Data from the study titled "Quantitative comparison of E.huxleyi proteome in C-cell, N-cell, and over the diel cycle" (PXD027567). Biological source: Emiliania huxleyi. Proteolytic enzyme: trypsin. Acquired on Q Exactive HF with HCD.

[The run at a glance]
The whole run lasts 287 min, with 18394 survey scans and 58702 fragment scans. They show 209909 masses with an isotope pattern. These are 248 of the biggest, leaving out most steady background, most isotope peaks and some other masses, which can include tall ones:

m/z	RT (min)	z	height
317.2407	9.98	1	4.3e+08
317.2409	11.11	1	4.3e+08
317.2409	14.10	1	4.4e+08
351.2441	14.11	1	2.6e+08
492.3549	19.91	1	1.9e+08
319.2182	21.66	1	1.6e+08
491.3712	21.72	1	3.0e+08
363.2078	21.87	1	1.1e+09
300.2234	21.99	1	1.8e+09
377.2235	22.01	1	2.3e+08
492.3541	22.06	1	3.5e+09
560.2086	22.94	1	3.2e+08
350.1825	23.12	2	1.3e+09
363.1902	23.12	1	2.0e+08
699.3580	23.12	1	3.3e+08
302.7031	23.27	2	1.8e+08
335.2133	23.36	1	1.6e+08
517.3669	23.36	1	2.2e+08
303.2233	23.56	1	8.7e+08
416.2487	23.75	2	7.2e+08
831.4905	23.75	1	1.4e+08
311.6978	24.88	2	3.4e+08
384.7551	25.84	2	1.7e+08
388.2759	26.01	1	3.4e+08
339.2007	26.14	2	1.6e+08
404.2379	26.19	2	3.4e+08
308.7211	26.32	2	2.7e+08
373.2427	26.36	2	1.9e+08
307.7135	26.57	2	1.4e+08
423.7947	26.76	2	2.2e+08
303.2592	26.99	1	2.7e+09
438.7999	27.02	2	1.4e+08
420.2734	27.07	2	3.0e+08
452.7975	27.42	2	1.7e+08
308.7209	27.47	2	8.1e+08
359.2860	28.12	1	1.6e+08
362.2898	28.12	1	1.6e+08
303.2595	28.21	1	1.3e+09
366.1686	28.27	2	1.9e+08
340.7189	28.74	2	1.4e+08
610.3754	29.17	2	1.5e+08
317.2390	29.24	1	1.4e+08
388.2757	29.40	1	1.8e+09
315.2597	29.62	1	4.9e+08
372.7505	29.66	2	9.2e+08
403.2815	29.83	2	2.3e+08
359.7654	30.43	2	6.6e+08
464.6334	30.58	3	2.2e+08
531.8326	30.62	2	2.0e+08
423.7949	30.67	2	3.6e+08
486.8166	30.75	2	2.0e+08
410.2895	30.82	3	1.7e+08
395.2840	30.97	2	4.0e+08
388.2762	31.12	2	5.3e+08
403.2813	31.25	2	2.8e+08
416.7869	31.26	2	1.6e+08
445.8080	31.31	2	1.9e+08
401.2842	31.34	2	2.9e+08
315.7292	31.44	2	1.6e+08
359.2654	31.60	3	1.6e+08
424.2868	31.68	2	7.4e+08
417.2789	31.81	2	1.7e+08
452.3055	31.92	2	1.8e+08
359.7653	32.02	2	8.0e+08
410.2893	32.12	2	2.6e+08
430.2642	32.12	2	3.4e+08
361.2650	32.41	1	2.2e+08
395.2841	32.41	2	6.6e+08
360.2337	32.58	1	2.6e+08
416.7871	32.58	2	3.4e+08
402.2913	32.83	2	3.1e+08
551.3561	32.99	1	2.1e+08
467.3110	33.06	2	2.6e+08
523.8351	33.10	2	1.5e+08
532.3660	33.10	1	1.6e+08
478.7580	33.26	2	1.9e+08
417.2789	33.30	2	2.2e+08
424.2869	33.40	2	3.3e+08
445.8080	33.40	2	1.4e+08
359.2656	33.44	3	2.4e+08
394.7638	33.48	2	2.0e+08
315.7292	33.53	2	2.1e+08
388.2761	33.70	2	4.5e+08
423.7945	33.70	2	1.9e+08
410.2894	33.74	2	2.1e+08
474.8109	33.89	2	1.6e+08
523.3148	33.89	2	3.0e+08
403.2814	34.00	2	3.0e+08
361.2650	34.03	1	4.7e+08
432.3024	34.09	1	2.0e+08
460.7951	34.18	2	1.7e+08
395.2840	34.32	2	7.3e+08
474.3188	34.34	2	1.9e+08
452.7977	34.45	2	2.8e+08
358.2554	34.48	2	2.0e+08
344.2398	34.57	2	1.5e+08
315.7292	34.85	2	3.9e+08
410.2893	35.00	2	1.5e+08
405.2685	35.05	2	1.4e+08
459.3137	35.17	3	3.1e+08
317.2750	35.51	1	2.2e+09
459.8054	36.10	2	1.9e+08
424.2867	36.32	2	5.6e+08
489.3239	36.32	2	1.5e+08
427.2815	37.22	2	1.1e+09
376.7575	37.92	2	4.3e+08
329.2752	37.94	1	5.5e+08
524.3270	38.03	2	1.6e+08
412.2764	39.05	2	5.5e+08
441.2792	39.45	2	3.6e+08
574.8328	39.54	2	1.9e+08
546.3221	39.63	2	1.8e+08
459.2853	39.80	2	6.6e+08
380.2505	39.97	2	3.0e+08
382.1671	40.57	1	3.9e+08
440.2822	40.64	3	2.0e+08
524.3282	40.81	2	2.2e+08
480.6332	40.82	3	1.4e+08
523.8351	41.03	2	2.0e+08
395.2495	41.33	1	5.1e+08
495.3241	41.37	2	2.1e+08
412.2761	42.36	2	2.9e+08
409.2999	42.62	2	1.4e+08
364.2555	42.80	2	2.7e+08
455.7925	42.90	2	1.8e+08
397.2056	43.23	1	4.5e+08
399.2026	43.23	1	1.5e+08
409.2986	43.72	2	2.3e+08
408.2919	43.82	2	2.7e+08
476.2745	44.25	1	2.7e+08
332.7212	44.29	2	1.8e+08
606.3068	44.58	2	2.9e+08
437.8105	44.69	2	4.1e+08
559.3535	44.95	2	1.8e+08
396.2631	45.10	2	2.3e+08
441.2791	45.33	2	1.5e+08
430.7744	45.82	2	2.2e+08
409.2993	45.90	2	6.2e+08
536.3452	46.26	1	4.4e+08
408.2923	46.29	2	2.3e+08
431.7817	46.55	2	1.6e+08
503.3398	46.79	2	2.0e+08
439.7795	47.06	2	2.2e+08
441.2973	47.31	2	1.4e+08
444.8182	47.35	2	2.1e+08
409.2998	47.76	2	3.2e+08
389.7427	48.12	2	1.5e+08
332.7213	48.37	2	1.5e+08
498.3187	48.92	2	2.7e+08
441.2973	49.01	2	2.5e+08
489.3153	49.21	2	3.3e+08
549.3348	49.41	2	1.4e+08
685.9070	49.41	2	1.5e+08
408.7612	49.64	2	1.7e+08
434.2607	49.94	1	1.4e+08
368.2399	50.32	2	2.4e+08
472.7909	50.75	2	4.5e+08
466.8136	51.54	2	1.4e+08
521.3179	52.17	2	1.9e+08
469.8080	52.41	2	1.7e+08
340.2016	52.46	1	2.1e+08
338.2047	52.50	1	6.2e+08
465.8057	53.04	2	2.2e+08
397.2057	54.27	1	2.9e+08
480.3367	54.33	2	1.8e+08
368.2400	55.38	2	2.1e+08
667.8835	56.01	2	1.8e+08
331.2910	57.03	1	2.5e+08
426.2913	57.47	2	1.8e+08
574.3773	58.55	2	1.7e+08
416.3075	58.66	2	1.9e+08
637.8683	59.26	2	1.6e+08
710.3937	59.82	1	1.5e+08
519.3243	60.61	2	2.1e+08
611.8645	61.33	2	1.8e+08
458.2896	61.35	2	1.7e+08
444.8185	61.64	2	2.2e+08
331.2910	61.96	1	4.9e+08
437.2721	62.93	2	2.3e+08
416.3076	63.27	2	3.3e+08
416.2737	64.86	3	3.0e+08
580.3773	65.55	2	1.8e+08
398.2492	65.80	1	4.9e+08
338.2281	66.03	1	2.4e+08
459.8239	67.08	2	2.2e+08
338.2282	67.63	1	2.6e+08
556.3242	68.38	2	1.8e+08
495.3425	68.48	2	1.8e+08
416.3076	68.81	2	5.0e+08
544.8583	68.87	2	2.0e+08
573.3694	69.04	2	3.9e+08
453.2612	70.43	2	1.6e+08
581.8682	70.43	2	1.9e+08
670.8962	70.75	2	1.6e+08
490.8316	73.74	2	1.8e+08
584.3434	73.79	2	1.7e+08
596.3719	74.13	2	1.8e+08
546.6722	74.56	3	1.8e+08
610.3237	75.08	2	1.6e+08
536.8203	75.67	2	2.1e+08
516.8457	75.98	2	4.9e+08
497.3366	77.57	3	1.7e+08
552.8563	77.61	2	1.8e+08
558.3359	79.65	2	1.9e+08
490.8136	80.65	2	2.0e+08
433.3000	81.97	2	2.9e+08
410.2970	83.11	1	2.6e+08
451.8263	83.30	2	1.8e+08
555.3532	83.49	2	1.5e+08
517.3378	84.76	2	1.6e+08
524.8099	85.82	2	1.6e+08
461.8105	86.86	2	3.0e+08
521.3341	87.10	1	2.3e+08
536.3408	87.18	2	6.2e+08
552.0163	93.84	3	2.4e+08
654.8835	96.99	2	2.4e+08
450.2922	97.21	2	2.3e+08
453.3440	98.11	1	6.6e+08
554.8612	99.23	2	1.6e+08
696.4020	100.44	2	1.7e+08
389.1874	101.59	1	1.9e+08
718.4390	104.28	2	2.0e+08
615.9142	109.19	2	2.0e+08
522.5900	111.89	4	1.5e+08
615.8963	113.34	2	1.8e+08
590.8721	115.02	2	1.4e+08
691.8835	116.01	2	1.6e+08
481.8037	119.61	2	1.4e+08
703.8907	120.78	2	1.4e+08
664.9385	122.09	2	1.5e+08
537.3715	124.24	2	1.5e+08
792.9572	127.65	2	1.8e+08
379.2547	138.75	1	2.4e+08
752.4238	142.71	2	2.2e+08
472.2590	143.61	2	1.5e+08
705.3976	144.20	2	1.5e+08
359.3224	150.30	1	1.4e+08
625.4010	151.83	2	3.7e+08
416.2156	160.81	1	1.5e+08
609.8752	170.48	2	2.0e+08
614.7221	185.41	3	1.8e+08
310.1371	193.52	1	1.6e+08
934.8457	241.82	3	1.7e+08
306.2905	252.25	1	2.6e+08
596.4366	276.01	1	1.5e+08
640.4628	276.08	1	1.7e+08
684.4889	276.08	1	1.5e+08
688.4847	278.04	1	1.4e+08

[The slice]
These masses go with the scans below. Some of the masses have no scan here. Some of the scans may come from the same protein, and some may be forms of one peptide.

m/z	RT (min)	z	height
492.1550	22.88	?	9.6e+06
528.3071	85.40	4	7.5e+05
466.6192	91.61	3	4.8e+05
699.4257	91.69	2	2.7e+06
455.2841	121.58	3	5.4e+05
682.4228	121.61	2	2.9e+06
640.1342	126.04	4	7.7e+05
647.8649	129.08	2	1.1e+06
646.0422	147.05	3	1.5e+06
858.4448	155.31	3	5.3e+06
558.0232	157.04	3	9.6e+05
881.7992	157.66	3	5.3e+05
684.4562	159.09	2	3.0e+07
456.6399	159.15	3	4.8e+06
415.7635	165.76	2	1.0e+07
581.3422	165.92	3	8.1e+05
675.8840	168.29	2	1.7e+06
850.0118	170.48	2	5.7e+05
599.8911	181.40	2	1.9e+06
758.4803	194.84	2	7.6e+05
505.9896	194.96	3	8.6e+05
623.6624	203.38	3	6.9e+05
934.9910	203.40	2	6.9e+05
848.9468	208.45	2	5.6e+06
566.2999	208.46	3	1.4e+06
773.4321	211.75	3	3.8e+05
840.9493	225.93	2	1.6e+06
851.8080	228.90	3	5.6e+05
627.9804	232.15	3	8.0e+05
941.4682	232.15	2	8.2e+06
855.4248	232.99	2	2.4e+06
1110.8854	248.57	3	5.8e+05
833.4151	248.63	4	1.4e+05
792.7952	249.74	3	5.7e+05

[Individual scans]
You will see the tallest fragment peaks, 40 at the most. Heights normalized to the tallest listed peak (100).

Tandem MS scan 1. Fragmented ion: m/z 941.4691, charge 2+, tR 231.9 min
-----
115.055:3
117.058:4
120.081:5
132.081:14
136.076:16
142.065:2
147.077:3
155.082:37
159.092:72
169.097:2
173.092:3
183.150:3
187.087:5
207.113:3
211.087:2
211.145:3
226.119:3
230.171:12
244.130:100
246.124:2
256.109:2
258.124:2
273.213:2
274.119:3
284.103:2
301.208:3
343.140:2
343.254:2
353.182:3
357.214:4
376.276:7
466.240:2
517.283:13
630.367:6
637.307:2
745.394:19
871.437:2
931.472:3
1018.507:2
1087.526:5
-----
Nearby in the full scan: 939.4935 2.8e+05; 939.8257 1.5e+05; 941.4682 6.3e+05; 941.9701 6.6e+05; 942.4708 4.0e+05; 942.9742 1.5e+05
Interpretation: [TMT6plex]-ATDIDWSSWAYIPGA
Confidence: 99%
Competing matches: none found
Marked peaks:
  136.076 imm. Y
  147.077 y2
  155.082 int PG
  159.092 imm. W
  183.150 int IP-CO
  211.145 int IP
  226.119 y3-H2O
  230.171 cleaved tag
  244.130 y3
  246.124 int WS-CO
  256.109 int WS-H2O
  258.124 int WA
  273.213 a1
  274.119 int WS
  301.208 b1
  357.214 y4
  517.283 b3
  630.367 b4
  745.394 b5
  931.472 b6
  1018.507 b7
  1087.526 b8-H2O

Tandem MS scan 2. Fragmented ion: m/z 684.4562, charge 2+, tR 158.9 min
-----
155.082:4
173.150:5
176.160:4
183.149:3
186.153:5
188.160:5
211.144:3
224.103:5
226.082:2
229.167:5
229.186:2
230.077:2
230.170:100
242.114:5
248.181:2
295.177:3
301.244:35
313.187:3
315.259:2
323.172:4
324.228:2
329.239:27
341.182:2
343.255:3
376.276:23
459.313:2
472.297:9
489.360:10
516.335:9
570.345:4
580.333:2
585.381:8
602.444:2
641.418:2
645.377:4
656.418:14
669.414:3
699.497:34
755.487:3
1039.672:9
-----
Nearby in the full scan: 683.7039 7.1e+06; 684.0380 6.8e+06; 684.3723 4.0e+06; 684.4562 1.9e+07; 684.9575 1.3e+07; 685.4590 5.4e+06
Interpretation: [TMT6plex]-VPGSVPLLK[TMT6plex]
Confidence: 99%
Competing matches: none found
Marked peaks:
  224.103 int PGS-H2O
  230.170 cleaved tag
  242.114 int PGS
  301.244 a1
  324.228 int PLL
  329.239 b1
  341.182 int PGSV
  376.276 y1
  489.360 y2
  570.345 b4
  602.444 y3
  641.418 a5
  669.414 b5
  699.497 y4
  1039.672 y8

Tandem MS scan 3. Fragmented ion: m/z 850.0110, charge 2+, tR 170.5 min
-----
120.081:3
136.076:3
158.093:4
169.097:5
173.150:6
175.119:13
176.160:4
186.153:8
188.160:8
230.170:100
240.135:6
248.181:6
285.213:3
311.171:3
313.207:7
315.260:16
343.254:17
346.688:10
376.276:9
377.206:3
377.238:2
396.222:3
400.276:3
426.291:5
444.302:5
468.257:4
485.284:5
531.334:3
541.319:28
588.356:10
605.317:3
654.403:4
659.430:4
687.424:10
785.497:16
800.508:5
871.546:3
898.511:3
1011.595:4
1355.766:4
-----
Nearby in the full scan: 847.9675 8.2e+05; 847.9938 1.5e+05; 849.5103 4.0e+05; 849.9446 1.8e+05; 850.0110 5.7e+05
Interpretation: [TMT6plex]-ITSGVLATLQPAAAR via the M+1 peak
Confidence: 99%
Competing matches: none found
Marked peaks:
  158.093 y1-NH3
  175.119 y1
  230.170 cleaved tag
  240.135 int PAA
  311.171 int PAAA
  315.260 a1
  343.254 b1
  426.291 b2-H2O
  444.302 b2
  468.257 y5-NH3
  485.284 y5
  531.334 b3
  588.356 b4
  659.430 a5
  687.424 b5
  800.508 b6
  871.546 b7
  898.511 y9
  1011.595 y10
  1355.766 y14

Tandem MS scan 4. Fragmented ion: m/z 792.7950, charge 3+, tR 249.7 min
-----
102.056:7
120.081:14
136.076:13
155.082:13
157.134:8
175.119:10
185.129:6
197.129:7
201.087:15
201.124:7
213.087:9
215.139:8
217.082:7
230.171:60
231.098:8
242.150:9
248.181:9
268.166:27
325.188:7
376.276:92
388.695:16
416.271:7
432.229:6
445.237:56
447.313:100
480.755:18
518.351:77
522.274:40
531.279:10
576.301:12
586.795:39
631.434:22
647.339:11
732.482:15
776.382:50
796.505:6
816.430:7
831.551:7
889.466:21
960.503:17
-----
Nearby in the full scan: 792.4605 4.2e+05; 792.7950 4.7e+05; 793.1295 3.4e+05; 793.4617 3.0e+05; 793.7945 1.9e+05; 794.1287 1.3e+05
Interpretation: [TMT6plex]-SVC[Carbamidomethyl]AELATELAGLVTLAAK[TMT6plex] via the M+1 peak
Confidence: 99%
Competing matches: none found
Marked peaks:
  102.056 imm. E
  157.134 int LA-CO
  185.129 int LA
  197.129 int TL-H2O
  201.087 int AE
  201.124 int VT
  213.087 int TE-H2O
  215.139 int TL
  230.171 cleaved tag
  231.098 int TE
  242.150 int LAG
  376.276 y1
  416.271 b2
  447.313 y2
  518.351 y3
  576.301 b3
  631.434 y4
  647.339 b4
  732.482 y5
  776.382 b5
  831.551 y6
  889.466 b6
  960.503 b7

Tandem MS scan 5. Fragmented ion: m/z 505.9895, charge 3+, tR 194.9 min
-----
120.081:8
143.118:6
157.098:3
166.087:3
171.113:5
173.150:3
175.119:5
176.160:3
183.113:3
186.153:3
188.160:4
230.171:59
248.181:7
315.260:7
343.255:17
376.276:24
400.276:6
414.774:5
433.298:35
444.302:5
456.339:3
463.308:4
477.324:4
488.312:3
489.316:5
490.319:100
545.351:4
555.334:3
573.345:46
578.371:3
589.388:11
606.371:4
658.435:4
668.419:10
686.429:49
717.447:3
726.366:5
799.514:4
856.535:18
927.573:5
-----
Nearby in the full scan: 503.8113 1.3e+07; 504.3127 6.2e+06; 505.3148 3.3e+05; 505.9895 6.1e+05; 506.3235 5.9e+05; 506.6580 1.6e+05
Interpretation: [TMT6plex]-LTELIGAVGGK[TMT6plex]
Confidence: 99%
Competing matches: none found
Marked peaks:
  143.118 int IG-CO
  157.098 int VG
  171.113 int IG
  230.171 cleaved tag
  315.260 a1
  343.255 b1
  376.276 y1
  433.298 y2
  444.302 b2
  490.319 y3
  545.351 a3
  555.334 b3-H2O
  573.345 b3
  589.388 y4
  658.435 a4
  668.419 b4-H2O
  686.429 b4
  717.447 y6
  799.514 b5
  856.535 b6
  927.573 b7

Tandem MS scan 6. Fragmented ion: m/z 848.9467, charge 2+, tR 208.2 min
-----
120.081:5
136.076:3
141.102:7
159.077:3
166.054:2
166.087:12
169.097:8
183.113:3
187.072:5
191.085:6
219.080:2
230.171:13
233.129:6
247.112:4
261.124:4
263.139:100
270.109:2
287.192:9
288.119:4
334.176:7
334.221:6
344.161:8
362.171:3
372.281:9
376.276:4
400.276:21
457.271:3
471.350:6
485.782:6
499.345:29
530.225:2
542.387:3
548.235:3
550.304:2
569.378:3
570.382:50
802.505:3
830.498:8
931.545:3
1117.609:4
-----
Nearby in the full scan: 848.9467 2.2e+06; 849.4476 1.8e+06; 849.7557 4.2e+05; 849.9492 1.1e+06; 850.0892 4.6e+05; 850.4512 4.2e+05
Interpretation: [TMT6plex]-GLVAPYTGEVM[Oxidation]APF
Confidence: 99%
Competing matches: none found
Marked peaks:
  120.081 imm. F
  136.076 imm. Y
  141.102 int AP-CO
  159.077 int TG
  166.087 y1
  169.097 int AP
  187.072 int GE
  191.085 int M[Oxidation]A-CO
  219.080 int M[Oxidation]A
  230.171 cleaved tag
  233.129 int PY-CO
  247.112 int VM[Oxidation]
  261.124 int PY
  263.139 y2
  270.109 int TGE-H2O
  287.192 b1
  288.119 int TGE
  334.176 y3
  344.161 int PYT-H2O
  362.171 int PYT
  372.281 a2
  400.276 b2
  471.350 a3
  499.345 b3
  542.387 a4
  548.235 int PYTGE
  570.382 b4
  802.505 a6
  830.498 b6
  931.545 b7
  1117.609 b9

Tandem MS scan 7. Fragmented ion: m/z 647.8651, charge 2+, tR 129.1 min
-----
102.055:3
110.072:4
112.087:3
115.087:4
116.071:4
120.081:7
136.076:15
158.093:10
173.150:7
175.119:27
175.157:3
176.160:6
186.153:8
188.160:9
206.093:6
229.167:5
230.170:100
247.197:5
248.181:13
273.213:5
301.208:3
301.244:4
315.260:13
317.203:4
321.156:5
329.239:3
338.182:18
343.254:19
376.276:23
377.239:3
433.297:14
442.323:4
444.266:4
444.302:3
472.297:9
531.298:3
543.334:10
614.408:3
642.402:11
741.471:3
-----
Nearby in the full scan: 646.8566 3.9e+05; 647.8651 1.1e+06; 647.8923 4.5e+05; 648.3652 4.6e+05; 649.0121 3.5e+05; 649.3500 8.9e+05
Interpretation: [TMT6plex]-LEAVVSEYR
Confidence: 98%
Competing matches: none found
Marked peaks:
  102.055 imm. E
  112.087 imm. R-NH3
  136.076 imm. Y
  158.093 y1-NH3
  175.119 y1
  230.170 cleaved tag
  315.260 a1
  321.156 y2-NH3
  338.182 y2
  343.254 b1
  444.302 a2
  472.297 b2
  543.334 b3
  614.408 a4
  642.402 b4
  741.471 b5

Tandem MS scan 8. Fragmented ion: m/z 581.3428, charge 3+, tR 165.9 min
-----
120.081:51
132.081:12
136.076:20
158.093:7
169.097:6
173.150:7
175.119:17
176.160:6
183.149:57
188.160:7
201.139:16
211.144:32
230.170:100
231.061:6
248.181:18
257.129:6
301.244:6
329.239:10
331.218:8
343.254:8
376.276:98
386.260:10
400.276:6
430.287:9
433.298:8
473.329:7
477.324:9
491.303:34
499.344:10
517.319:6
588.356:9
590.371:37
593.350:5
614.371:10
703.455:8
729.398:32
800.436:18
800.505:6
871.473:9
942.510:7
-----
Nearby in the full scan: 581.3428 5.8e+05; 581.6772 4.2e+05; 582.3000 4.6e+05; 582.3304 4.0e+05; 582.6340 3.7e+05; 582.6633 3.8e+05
Interpretation: [TMT6plex]-VGLDDAAAPLVDK[TMT6plex]
Confidence: 99%
Competing matches: none found
Marked peaks:
  230.170 cleaved tag
  301.244 a1
  329.239 b1
  376.276 y1
  386.260 b2
  491.303 y2
  499.344 b3
  590.371 y3
  614.371 b4
  703.455 y4
  729.398 b5
  800.436 b6
  800.505 y5
  871.473 b7
  942.510 b8

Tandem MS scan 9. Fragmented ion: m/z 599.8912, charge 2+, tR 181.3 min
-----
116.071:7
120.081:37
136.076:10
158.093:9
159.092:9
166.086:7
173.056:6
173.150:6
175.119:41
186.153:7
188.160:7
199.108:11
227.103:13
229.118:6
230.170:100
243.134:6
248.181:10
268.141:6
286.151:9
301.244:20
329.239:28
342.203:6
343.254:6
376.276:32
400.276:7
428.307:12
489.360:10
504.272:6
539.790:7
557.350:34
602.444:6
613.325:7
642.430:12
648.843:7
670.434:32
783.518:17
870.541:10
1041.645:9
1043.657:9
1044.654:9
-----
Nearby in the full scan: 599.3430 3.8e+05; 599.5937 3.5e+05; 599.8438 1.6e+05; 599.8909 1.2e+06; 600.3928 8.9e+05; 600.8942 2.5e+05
Interpretation: [TMT6plex]-VVELLLQR
Confidence: 99%
Competing matches: none found
Marked peaks:
  158.093 y1-NH3
  175.119 y1
  230.170 cleaved tag
  286.151 y2-NH3
  301.244 a1
  329.239 b1
  342.203 int VEL
  428.307 b2
  557.350 b3
  642.430 y5
  670.434 b4
  783.518 b5
  870.541 y7

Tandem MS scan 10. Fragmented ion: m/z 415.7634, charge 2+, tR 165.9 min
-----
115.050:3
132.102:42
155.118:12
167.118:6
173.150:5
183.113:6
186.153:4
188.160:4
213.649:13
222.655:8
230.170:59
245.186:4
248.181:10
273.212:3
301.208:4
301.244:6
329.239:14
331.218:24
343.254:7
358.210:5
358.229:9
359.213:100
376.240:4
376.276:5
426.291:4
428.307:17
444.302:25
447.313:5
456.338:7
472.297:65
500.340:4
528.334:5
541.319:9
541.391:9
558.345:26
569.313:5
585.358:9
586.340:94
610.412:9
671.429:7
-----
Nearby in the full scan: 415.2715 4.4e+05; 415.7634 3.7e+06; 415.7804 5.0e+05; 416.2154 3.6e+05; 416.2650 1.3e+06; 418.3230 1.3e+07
Interpretation: no reliable match

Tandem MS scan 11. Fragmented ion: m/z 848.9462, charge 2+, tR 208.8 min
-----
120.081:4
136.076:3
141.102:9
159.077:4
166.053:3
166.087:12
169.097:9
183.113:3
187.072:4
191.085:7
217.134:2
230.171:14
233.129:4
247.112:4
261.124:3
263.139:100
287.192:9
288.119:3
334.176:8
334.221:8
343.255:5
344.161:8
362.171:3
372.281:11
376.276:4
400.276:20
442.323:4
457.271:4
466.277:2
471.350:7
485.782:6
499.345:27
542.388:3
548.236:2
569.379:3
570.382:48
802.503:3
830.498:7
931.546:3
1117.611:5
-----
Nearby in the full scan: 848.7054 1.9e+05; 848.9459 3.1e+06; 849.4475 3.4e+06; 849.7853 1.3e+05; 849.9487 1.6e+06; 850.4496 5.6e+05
Same precursor as scan 6. Recurring here: that scan's b3, b4, b6, b7, b9, y1, y2 and y3.
Interpretation: [TMT6plex]-GLVAPYTGEVM[Oxidation]APF
Confidence: 99%
Competing matches: none found
Marked peaks:
  120.081 imm. F
  136.076 imm. Y
  141.102 int AP-CO
  159.077 int TG
  166.087 y1
  169.097 int AP
  187.072 int GE
  230.171 cleaved tag
  233.129 int PY-CO
  247.112 int VM[Oxidation]
  261.124 int PY
  263.139 y2
  287.192 b1
  288.119 int TGE
  334.176 y3
  344.161 int PYT-H2O
  362.171 int PYT
  372.281 a2
  400.276 b2
  471.350 a3
  499.345 b3
  542.388 a4
  548.236 int PYTGE
  570.382 b4
  802.503 a6
  830.498 b6
  931.546 b7
  1117.611 b9

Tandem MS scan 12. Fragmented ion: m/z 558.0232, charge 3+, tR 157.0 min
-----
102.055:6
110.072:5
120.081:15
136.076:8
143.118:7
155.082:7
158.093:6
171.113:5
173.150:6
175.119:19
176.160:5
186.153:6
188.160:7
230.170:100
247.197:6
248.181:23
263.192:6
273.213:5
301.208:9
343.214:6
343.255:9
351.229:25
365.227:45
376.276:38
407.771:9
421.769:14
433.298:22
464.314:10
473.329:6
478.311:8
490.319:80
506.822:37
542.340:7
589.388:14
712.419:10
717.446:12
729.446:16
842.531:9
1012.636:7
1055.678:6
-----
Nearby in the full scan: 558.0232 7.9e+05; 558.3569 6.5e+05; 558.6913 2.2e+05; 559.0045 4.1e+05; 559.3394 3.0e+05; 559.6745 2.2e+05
Relative to scan 5, the neutral mass is about 156.10 Da heavier. Shared peaks include that scan's y1, y2, y3, y4 and y6. Moved by the same mass: that scan's b3 to 729.446 (b4 here), b4 to 842.531 (b5 here), b6 to 1012.636 (b7 here).
Interpretation: [TMT6plex]-RLTELIGAVGGK[TMT6plex]
Confidence: 99%
Competing matches: none found
Marked peaks:
  102.055 imm. E
  143.118 int IG-CO
  171.113 int IG
  230.170 cleaved tag
  365.227 b4^2+
  376.276 y1
  421.769 b5^2+
  433.298 y2
  478.311 b6^2+
  490.319 y3
  506.822 b7^2+
  542.340 b8^2+
  589.388 y4
  712.419 b4-NH3
  717.446 y6
  729.446 b4
  842.531 b5
  1012.636 b7

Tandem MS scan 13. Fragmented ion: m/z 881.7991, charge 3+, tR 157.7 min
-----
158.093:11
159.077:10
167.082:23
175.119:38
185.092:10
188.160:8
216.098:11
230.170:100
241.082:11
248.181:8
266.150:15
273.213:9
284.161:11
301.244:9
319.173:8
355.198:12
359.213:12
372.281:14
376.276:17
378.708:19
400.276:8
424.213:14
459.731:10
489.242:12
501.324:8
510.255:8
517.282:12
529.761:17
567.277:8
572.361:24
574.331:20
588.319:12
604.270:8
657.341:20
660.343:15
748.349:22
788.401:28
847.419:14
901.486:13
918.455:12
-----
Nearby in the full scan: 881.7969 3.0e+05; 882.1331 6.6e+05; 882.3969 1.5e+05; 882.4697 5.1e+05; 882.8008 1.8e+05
Interpretation: [TMT6plex]-ASEAC[Carbamidomethyl]VATGGAAPSVAIIGAGGNIGSR
Confidence: 90%
Competing matches: none found
Marked peaks:
  158.093 y1-NH3
  175.119 y1
  216.098 int TGG
  230.170 cleaved tag
  266.150 int PSV-H2O
  273.213 a1
  284.161 int PSV
  319.173 y3
  355.198 int APSV
  517.282 b3
  588.319 b4
  660.343 y7
  748.349 b5
  788.401 y9
  847.419 b6
  901.486 y10
  918.455 b7

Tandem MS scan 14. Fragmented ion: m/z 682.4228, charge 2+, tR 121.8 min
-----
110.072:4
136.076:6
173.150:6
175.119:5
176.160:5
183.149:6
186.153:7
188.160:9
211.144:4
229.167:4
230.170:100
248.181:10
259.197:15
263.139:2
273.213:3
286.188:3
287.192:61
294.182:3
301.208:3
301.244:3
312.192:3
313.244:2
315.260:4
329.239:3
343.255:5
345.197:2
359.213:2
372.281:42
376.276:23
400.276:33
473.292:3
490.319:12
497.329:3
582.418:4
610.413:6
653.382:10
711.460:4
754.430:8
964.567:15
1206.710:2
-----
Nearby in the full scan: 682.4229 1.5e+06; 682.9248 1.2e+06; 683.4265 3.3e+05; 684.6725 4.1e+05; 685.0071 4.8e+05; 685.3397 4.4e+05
Interpretation: [TMT6plex]-GLPLTYNK[TMT6plex]
Confidence: 99%
Competing matches: none found
Marked peaks:
  136.076 imm. Y
  183.149 int LP-CO
  211.144 int LP
  230.170 cleaved tag
  259.197 a1
  287.192 b1
  294.182 int PLT-H2O
  312.192 int PLT
  372.281 a2
  376.276 y1
  400.276 b2
  473.292 y2-NH3
  490.319 y2
  497.329 b3
  582.418 a4
  610.413 b4
  653.382 y3
  711.460 b5
  754.430 y4
  964.567 y6

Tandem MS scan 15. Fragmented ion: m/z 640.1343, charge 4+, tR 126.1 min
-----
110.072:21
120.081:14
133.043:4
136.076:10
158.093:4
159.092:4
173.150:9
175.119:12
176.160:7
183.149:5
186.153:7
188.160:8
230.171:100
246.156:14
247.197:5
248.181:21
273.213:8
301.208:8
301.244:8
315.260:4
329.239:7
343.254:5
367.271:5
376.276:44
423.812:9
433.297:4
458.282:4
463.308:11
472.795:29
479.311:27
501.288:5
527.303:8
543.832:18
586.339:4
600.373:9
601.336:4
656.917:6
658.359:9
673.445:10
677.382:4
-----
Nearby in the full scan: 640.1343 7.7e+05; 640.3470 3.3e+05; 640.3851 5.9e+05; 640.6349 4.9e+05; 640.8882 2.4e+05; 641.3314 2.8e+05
Interpretation: not identified

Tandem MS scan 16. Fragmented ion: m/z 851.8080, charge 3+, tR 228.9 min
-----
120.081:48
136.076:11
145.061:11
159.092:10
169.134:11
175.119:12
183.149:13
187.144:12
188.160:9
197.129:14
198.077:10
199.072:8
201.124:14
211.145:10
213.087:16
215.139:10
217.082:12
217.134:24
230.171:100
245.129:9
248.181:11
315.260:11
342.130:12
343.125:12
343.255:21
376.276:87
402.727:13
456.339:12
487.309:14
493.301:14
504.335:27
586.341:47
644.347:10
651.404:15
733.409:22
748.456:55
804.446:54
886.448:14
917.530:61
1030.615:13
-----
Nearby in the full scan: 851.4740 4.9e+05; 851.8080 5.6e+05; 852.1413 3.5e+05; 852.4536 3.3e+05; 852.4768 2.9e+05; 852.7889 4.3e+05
Interpretation: [TMT6plex]-LAGDFALISGDTISDVPFQK[TMT6plex] via the M+1 peak
Confidence: 99%
Competing matches: none found
Marked peaks:
  120.081 imm. F
  145.061 int SG
  169.134 int VP-CO
  187.144 int TI-CO
  197.129 int VP
  199.072 int DT-H2O
  201.124 int IS
  215.139 int TI
  217.082 int DT
  217.134 int PF-CO
  230.171 cleaved tag
  245.129 int PF
  315.260 a1
  343.255 b1
  376.276 y1
  487.309 y2-NH3
  504.335 y2
  586.341 b4
  651.404 y3
  733.409 b5
  748.456 y4
  804.446 b6
  917.530 b7
  1030.615 b8

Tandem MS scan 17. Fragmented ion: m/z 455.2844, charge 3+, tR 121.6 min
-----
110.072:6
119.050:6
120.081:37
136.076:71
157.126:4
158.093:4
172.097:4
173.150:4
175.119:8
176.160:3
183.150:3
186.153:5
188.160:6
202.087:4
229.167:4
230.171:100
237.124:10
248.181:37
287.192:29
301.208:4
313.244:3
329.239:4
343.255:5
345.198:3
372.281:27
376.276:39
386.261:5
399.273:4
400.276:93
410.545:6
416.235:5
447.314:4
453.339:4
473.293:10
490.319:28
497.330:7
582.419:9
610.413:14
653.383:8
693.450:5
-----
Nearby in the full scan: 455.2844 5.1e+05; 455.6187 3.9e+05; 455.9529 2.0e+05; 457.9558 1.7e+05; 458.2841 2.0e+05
Same neutral mass as scan 14, in a different charge state and at about the same time. The peaks in common include that scan's b1, b2, b3, b4, y1, y2 and y3.
Interpretation: [TMT6plex]-GLPLTYNK[TMT6plex]
Confidence: 99%
Competing matches: none found
Marked peaks:
  136.076 imm. Y
  230.171 cleaved tag
  287.192 b1
  372.281 a2
  376.276 y1
  400.276 b2
  473.293 y2-NH3
  490.319 y2
  497.330 b3
  582.419 a4
  610.413 b4
  653.383 y3
  693.450 b5-H2O

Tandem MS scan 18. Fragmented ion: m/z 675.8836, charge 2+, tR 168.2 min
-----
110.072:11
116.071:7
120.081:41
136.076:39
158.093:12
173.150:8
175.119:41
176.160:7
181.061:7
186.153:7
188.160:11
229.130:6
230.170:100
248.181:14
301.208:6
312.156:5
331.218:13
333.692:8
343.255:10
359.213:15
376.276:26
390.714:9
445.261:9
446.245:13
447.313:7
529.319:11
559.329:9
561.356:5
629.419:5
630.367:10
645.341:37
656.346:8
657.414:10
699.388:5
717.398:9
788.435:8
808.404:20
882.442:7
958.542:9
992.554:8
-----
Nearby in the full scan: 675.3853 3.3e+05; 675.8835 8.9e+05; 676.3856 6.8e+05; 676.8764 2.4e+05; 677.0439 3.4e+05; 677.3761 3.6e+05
Interpretation: [TMT6plex]-ESLASALGFAR
Confidence: 99%
Competing matches: none found
Marked peaks:
  120.081 imm. F
  158.093 y1-NH3
  175.119 y1
  229.130 y2-NH3
  230.170 cleaved tag
  331.218 a1
  359.213 b1
  446.245 b2
  559.329 b3
  630.367 b4
  699.388 b5-H2O
  717.398 b5
  788.435 b6
  958.542 b8
  992.554 y10

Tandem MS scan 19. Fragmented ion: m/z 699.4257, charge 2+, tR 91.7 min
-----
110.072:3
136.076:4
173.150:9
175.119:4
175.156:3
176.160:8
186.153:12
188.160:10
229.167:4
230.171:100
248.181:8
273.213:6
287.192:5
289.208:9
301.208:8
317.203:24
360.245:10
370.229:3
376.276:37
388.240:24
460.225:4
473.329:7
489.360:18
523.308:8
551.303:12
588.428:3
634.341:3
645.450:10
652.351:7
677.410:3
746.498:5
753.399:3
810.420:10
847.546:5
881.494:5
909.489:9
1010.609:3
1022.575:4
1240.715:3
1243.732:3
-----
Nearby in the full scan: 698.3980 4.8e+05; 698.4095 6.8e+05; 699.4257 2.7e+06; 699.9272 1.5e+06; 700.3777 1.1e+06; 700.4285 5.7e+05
Interpretation: [TMT6plex]-SAYTTGVLK[TMT6plex]
Confidence: 99%
Competing matches: none found
Marked peaks:
  136.076 imm. Y
  230.171 cleaved tag
  289.208 a1
  317.203 b1
  360.245 a2
  370.229 b2-H2O
  376.276 y1
  388.240 b2
  489.360 y2
  523.308 a3
  551.303 b3
  588.428 y3
  634.341 b4-H2O
  645.450 y4
  652.351 b4
  746.498 y5
  753.399 b5
  810.420 b6
  847.546 y6
  881.494 a7
  909.489 b7
  1010.609 y7
  1022.575 b8

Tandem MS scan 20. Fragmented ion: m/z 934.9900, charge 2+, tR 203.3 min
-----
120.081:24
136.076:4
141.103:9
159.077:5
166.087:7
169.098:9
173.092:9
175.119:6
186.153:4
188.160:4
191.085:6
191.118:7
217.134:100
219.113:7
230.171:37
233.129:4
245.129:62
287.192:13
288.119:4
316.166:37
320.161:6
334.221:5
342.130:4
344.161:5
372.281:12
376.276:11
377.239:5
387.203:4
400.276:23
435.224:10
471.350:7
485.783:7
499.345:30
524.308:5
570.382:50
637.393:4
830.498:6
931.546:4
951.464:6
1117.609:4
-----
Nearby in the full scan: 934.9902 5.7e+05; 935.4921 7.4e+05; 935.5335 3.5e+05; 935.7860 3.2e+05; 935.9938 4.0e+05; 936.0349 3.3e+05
Compared with scan 6, the neutral mass is about 172.09 Da heavier. The peaks in common include scan 6's b1, b2, b3, b4, b6, b7 and b9. Moved by the same mass: scan 6's y2 to 435.224 (y4 here).
Interpretation: [TMT6plex]-GLVAPYTGEVM[Oxidation]APFAT
Confidence: 99%
Competing matches: none found
Marked peaks:
  120.081 imm. F
  136.076 imm. Y
  173.092 y2-H2O
  230.171 cleaved tag
  287.192 b1
  288.119 int TGE
  316.166 int APF
  320.161 y3-H2O
  372.281 a2
  387.203 int APFA
  400.276 b2
  435.224 y4
  471.350 a3
  499.345 b3
  570.382 b4
  830.498 b6
  931.546 b7
  1117.609 b9

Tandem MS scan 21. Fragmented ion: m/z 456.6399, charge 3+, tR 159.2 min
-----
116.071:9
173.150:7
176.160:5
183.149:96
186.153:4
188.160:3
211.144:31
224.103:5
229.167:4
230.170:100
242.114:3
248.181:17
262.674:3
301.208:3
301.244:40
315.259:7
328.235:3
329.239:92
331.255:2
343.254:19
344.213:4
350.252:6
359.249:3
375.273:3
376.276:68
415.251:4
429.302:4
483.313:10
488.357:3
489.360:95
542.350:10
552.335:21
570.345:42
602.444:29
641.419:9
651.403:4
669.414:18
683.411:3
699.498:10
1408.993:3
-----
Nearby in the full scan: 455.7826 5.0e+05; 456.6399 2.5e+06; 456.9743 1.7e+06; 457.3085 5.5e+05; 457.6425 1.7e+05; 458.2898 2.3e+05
Same neutral mass as scan 2, at another charge and at about the same time. Shared peaks include scan 2's b1, b4, b5, y1, y2, y3 and y4.
Interpretation: [TMT6plex]-VPGSVPLLK[TMT6plex]
Confidence: 99%
Competing matches: none found
Marked peaks:
  183.149 int PL-CO
  211.144 int PL
  224.103 int PGS-H2O
  230.170 cleaved tag
  242.114 int PGS
  301.244 a1
  329.239 b1
  350.252 y4^2+
  359.249 y1-NH3
  376.276 y1
  483.313 b3
  489.360 y2
  542.350 a4
  552.335 b4-H2O
  570.345 b4
  602.444 y3
  641.419 a5
  651.403 b5-H2O
  669.414 b5
  699.498 y4

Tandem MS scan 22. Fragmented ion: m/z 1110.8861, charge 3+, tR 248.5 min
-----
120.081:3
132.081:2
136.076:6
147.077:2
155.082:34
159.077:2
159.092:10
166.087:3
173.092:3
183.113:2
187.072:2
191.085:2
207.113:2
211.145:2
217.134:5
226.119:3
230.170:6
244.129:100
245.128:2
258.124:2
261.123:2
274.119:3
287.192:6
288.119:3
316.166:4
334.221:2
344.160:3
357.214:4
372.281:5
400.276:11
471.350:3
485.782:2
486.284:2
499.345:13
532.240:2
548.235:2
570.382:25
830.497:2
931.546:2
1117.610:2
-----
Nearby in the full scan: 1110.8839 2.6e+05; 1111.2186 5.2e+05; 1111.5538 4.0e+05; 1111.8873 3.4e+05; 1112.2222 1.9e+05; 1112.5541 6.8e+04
Compared with scan 20, the neutral mass is about 1461.67 Da heavier. The peaks in common include scan 20's b1, b2, b3, b4, b6, b7 and b9.
Interpretation: [TMT6plex]-GLVAPYTGEVM[Oxidation]APFATDIDWSSWAYIPGA
Confidence: 90%
Competing matches: none found
Marked peaks:
  120.081 imm. F
  136.076 imm. Y
  147.077 y2
  155.082 int PG
  159.077 int TG
  159.092 imm. W
  173.092 int AT
  187.072 int GE
  211.145 int IP
  217.134 int PF-CO
  226.119 y3-H2O
  230.170 cleaved tag
  244.129 y3
  245.128 int PF
  258.124 int WA
  261.123 int PY
  274.119 int WS
  287.192 b1
  288.119 int TGE
  316.166 int APF
  357.214 y4
  372.281 a2
  400.276 b2
  471.350 a3
  499.345 b3
  532.240 int PFATD
  548.235 int PYTGE
  570.382 b4
  830.497 b6
  931.546 b7
  1117.610 b9

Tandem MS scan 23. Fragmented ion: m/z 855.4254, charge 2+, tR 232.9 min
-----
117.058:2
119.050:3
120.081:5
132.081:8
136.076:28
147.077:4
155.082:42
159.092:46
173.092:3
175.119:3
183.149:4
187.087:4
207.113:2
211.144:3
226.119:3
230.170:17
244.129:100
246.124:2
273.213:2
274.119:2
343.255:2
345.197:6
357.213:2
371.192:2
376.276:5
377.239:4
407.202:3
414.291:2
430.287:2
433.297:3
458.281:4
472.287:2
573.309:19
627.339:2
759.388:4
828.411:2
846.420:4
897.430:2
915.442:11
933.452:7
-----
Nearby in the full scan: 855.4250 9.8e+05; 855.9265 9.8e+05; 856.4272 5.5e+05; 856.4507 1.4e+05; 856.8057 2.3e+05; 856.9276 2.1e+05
Compared with scan 1, this peptide measures about 172.09 Da lighter. The peaks in common include scan 1's y2, y3 and y4. Moved by the same mass: that scan's b3 to 345.197 (b1 here), b4 to 458.281 (b2 here), b5 to 573.309 (b3 here), b6 to 759.388 (b4 here), b7 to 846.420 (b5 here).
Interpretation: [TMT6plex]-DIDWSSWAYIPGA
Confidence: 99%
Competing matches: none found
Marked peaks:
  136.076 imm. Y
  147.077 y2
  155.082 int PG
  159.092 imm. W
  183.149 int IP-CO
  211.144 int IP
  226.119 y3-H2O
  230.170 cleaved tag
  244.129 y3
  246.124 int WS-CO
  274.119 int WS
  345.197 b1
  357.213 y4
  430.287 a2
  458.281 b2
  573.309 b3
  759.388 b4
  828.411 b5-H2O
  846.420 b5
  915.442 b6-H2O
  933.452 b6

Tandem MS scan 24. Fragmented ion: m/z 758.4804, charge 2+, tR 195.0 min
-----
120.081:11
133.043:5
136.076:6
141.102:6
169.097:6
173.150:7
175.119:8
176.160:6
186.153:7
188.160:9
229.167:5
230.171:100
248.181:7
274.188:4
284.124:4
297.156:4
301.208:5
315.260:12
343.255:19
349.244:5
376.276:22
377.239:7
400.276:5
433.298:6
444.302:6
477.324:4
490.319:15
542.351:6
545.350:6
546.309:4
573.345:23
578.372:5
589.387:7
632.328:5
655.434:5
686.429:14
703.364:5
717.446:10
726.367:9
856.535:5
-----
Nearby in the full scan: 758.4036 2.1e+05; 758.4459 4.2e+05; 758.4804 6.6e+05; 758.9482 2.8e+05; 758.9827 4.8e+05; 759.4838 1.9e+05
Same neutral mass as scan 5, at another charge and at about the same time. Shared peaks include scan 5's b3, b4, b6, y1, y2, y3, y4 and y6.
Interpretation: [TMT6plex]-LTELIGAVGGK[TMT6plex]
Confidence: 99%
Competing matches: none found
Marked peaks:
  230.171 cleaved tag
  315.260 a1
  343.255 b1
  376.276 y1
  433.298 y2
  444.302 b2
  490.319 y3
  545.350 a3
  573.345 b3
  589.387 y4
  686.429 b4
  717.446 y6
  856.535 b6

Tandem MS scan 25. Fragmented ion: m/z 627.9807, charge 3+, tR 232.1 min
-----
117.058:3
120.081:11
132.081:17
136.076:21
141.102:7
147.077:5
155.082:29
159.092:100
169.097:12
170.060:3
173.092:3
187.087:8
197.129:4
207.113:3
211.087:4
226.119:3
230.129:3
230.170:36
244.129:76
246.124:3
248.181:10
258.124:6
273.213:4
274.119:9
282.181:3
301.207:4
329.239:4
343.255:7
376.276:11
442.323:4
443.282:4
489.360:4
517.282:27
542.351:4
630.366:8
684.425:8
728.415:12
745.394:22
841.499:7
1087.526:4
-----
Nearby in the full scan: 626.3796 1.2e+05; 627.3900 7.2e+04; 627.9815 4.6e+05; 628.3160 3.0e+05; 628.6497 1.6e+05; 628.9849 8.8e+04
Same neutral mass as scan 1, at another charge and at about the same time. Shared peaks include scan 1's b1, b3, b4, b5, y2 and y3.
Interpretation: [TMT6plex]-ATDIDWSSWAYIPGA
Confidence: 90%
Competing matches: none found
Marked peaks:
  136.076 imm. Y
  147.077 y2
  155.082 int PG
  159.092 imm. W
  226.119 y3-H2O
  230.129 int WA-CO
  230.170 cleaved tag
  244.129 y3
  246.124 int WS-CO
  258.124 int WA
  273.213 a1
  274.119 int WS
  301.207 b1
  517.282 b3
  630.366 b4
  745.394 b5
  1087.526 b8-H2O

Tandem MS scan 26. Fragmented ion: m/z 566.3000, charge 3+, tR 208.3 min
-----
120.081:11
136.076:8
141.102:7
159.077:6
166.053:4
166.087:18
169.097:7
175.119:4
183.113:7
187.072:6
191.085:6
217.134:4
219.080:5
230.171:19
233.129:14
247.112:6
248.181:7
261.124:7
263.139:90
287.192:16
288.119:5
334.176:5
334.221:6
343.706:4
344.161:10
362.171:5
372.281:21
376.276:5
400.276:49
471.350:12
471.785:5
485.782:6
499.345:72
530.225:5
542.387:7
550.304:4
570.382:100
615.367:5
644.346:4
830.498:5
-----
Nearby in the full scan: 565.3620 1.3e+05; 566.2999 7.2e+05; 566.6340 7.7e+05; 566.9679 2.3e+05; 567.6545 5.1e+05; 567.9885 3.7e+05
Same neutral mass as scan 11, in a different charge state and at about the same time. Recurring here: scan 11's b1, b2, b3, b4, b6, y1, y2 and y3.
Interpretation: [TMT6plex]-GLVAPYTGEVM[Oxidation]APF
Confidence: 99%
Competing matches: none found
Marked peaks:
  120.081 imm. F
  136.076 imm. Y
  141.102 int AP-CO
  159.077 int TG
  166.087 y1
  169.097 int AP
  187.072 int GE
  191.085 int M[Oxidation]A-CO
  219.080 int M[Oxidation]A
  230.171 cleaved tag
  233.129 int PY-CO
  247.112 int VM[Oxidation]
  261.124 int PY
  263.139 y2
  287.192 b1
  288.119 int TGE
  334.176 y3
  344.161 int PYT-H2O
  362.171 int PYT
  372.281 a2
  400.276 b2
  471.350 a3
  499.345 b3
  542.387 a4
  570.382 b4
  830.498 b6

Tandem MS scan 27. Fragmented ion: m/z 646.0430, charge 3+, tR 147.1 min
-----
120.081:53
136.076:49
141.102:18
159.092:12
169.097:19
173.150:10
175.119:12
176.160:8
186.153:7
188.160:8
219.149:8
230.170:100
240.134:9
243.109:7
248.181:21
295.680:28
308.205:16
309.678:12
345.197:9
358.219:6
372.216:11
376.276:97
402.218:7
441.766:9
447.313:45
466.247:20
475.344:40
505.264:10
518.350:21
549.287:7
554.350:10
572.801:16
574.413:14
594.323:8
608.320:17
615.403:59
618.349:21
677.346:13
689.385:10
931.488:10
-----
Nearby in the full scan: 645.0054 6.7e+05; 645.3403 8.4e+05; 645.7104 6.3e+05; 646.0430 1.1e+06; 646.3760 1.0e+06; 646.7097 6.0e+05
Interpretation: [TMT6plex]-VREEWASGAFVVK[TMT6plex]
Confidence: 90%
Competing matches: none found
Marked peaks:
  120.081 imm. F
  159.092 imm. W
  230.170 cleaved tag
  372.216 b4^2+
  376.276 y1
  475.344 y2
  572.801 b8^2+
  574.413 y3
  608.320 b9^2+
Probable co-eluting peptide: [TMT6plex]-M[Oxidation]QIANQYLIPAAK[TMT6plex] [z=3] - y2 447.313, b2 505.264, y3 518.350, y4 615.403, b3 618.349, b4 689.385, b6 931.488

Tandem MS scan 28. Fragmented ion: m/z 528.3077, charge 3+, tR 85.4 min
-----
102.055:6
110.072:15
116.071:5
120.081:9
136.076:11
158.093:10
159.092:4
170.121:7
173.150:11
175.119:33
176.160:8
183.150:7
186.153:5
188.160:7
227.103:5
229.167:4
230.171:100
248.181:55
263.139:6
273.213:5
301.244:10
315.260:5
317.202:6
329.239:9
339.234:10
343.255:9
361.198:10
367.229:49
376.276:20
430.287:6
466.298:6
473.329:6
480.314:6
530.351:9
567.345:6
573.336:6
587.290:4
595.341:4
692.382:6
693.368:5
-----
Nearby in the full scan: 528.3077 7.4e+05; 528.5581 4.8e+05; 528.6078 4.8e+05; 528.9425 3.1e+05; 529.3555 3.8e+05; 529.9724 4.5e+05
Interpretation: unidentified

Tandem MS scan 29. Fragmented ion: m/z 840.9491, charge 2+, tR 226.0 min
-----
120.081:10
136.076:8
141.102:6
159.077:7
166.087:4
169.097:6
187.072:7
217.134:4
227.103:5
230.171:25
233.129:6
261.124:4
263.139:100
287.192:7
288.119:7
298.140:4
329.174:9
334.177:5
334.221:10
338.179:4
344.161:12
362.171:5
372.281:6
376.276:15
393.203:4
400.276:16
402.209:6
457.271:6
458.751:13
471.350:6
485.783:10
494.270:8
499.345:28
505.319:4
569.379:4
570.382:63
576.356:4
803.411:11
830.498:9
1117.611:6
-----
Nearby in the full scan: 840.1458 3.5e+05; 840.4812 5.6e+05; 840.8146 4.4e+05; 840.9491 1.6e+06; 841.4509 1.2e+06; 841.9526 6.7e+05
Relative to scan 11, the neutral mass is about 15.99 Da lighter. The peaks in common include that scan's b2, b3, b4, b6, b9, y1, y2 and y3.
Interpretation: [TMT6plex]-GLVAPYTGEVMAPF
Confidence: 99%
Competing matches: none found
Marked peaks:
  120.081 imm. F
  136.076 imm. Y
  141.102 int AP-CO
  159.077 int TG
  166.087 y1
  169.097 int AP
  187.072 int GE
  230.171 cleaved tag
  233.129 int PY-CO
  261.124 int PY
  263.139 y2
  287.192 b1
  288.119 int TGE
  334.177 y3
  344.161 int PYT-H2O
  362.171 int PYT
  372.281 a2
  400.276 b2
  471.350 a3
  499.345 b3
  570.382 b4
  830.498 b6
  1117.611 b9

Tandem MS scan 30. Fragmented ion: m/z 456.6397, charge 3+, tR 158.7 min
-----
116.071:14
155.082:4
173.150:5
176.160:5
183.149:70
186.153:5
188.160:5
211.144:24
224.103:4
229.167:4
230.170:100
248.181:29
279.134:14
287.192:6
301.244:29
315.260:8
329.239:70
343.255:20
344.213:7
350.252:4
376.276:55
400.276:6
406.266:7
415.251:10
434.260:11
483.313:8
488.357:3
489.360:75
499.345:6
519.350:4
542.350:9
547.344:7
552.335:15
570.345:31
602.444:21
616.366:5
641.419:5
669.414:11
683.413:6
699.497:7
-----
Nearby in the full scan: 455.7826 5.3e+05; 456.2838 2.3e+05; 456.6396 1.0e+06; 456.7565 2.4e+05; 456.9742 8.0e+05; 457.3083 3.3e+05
The same neutral mass as scan 2, in a different charge state and at about the same time. Shared peaks include scan 2's b1, b4, b5, y1, y2, y3 and y4.
Interpretation: [TMT6plex]-VPGSVPLLK[TMT6plex]
Confidence: 99%
Competing matches: none found
Marked peaks:
  155.082 int PG
  183.149 int PL-CO
  211.144 int PL
  230.170 cleaved tag
  301.244 a1
  329.239 b1
  350.252 y4^2+
  376.276 y1
  483.313 b3
  489.360 y2
  542.350 a4
  552.335 b4-H2O
  570.345 b4
  602.444 y3
  641.419 a5
  669.414 b5
  699.497 y4

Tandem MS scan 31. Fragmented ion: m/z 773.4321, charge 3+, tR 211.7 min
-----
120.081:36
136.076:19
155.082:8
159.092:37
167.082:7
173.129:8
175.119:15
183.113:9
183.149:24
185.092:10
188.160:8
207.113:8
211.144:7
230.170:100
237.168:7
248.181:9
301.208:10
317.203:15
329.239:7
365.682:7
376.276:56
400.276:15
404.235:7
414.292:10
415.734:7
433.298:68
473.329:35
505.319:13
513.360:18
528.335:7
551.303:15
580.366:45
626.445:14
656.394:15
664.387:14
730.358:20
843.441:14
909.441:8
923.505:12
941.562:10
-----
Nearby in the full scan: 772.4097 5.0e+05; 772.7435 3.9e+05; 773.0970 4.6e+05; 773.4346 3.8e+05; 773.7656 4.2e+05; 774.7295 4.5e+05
Interpretation: [TMT6plex]-SSFLTTGPISDSTTLFGK[TMT6plex] via the M+1 peak
Confidence: 90%
Competing matches: none found
Marked peaks:
  120.081 imm. F
  230.170 cleaved tag
  317.203 b1
  376.276 y1
  404.235 b2
  433.298 y2
  551.303 b3
  580.366 y3
  664.387 b4
  923.505 b7

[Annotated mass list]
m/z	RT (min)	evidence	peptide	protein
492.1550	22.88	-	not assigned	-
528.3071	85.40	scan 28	not assigned	-
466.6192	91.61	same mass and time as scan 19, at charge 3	[TMT6plex]-SAYTTGVLK[TMT6plex]	NAD-dependent epimerase/dehydratase domain-containing protein (R1BEL7)
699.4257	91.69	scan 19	[TMT6plex]-SAYTTGVLK[TMT6plex]	NAD-dependent epimerase/dehydratase domain-containing protein (R1BEL7)
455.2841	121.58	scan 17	[TMT6plex]-GLPLTYNK[TMT6plex]	ASL1
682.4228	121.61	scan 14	[TMT6plex]-GLPLTYNK[TMT6plex]	ASL1
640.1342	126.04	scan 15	not assigned	-
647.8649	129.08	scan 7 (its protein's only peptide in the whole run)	[TMT6plex]-LEAVVSEYR	Translation initiation factor eIF2B subunit gamma (A0A7S3RVG1) (rests on one peptide)
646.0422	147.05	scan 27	[TMT6plex]-VREEWASGAFVVK[TMT6plex]	ASL1
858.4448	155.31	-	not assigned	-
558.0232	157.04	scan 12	[TMT6plex]-RLTELIGAVGGK[TMT6plex]	ASL1
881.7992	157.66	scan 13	[TMT6plex]-ASEAC[Carbamidomethyl]VATGGAAPSVAIIGAGGNIGSR	NAD-dependent epimerase/dehydratase domain-containing protein (R1BEL7)
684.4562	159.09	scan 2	[TMT6plex]-VPGSVPLLK[TMT6plex]	Lhcf18
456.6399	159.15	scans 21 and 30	[TMT6plex]-VPGSVPLLK[TMT6plex]	Lhcf18
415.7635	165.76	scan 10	not assigned	-
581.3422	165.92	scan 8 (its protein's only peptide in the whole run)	[TMT6plex]-VGLDDAAAPLVDK[TMT6plex]	Beta-lactamase-related domain-containing protein (R1BE98) (rests on one peptide)
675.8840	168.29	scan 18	[TMT6plex]-ESLASALGFAR	ASL1
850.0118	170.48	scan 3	[TMT6plex]-ITSGVLATLQPAAAR via the M+1 peak	ASL1
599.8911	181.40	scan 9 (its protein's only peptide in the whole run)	[TMT6plex]-VVELLLQR	Uncharacterized protein (R1E2P4) (rests on one peptide)
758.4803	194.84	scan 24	[TMT6plex]-LTELIGAVGGK[TMT6plex]	ASL1
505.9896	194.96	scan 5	[TMT6plex]-LTELIGAVGGK[TMT6plex]	ASL1
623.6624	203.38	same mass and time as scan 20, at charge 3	[TMT6plex]-GLVAPYTGEVM[Oxidation]APFAT	Lhcf18
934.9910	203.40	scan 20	[TMT6plex]-GLVAPYTGEVM[Oxidation]APFAT	Lhcf18
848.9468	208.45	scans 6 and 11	[TMT6plex]-GLVAPYTGEVM[Oxidation]APF	Lhcf18
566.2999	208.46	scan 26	[TMT6plex]-GLVAPYTGEVM[Oxidation]APF	Lhcf18
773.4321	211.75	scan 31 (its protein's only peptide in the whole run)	[TMT6plex]-SSFLTTGPISDSTTLFGK[TMT6plex] via the M+1 peak	Beta-lactamase-related domain-containing protein (R1BE98) (rests on one peptide)
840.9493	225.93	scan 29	[TMT6plex]-GLVAPYTGEVMAPF	Lhcf18
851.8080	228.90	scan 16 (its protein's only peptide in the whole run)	[TMT6plex]-LAGDFALISGDTISDVPFQK[TMT6plex] via the M+1 peak	Translation initiation factor eIF2B subunit gamma (A0A7S3RVG1) (rests on one peptide)
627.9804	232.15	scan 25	[TMT6plex]-ATDIDWSSWAYIPGA	Lhcf18
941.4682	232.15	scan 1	[TMT6plex]-ATDIDWSSWAYIPGA	Lhcf18
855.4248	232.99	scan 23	[TMT6plex]-DIDWSSWAYIPGA	Lhcf18
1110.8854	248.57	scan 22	[TMT6plex]-GLVAPYTGEVM[Oxidation]APFATDIDWSSWAYIPGA	Lhcf18
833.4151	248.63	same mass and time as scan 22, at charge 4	[TMT6plex]-GLVAPYTGEVM[Oxidation]APFATDIDWSSWAYIPGA	Lhcf18
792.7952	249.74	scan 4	[TMT6plex]-SVC[Carbamidomethyl]AELATELAGLVTLAAK[TMT6plex] via the M+1 peak	ASL1

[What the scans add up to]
- Scans 1, 2, 6, 11, 20, 21, 22, 23, 25, 26, 29 and 30: 6 peptides of Light harvesting protein (Lhcf18, R1CV07). These scans cover residues 217-254 of its 254 residues.
- Scans 3, 4, 5, 12, 14, 17, 18, 24 and 27: 7 peptides of Argininosuccinate lyase (ASL1, R1D6J9). These scans cover residues 66-78, 91-102, 123-141, 210-220, 356-363 and 398-412 of its 565 residues.
- Scans 7 and 16: 2 peptides of Translation initiation factor eIF2B subunit gamma (EHUX00137_LOCUS8883, A0A7S3RVG1). These scans cover residues 75-83 and 112-131 of its 451 residues.
- Scans 8 and 31: 2 peptides of Beta-lactamase-related domain-containing protein (EMIHUDRAFT_218087, R1BE98). These scans cover residues 156-168 and 301-318 of its 483 residues.
- Scans 13 and 19: 2 peptides of NAD-dependent epimerase/dehydratase domain-containing protein (EMIHUDRAFT_471796, R1BEL7). These scans cover residues 41-67 and 241-249 of its 314 residues.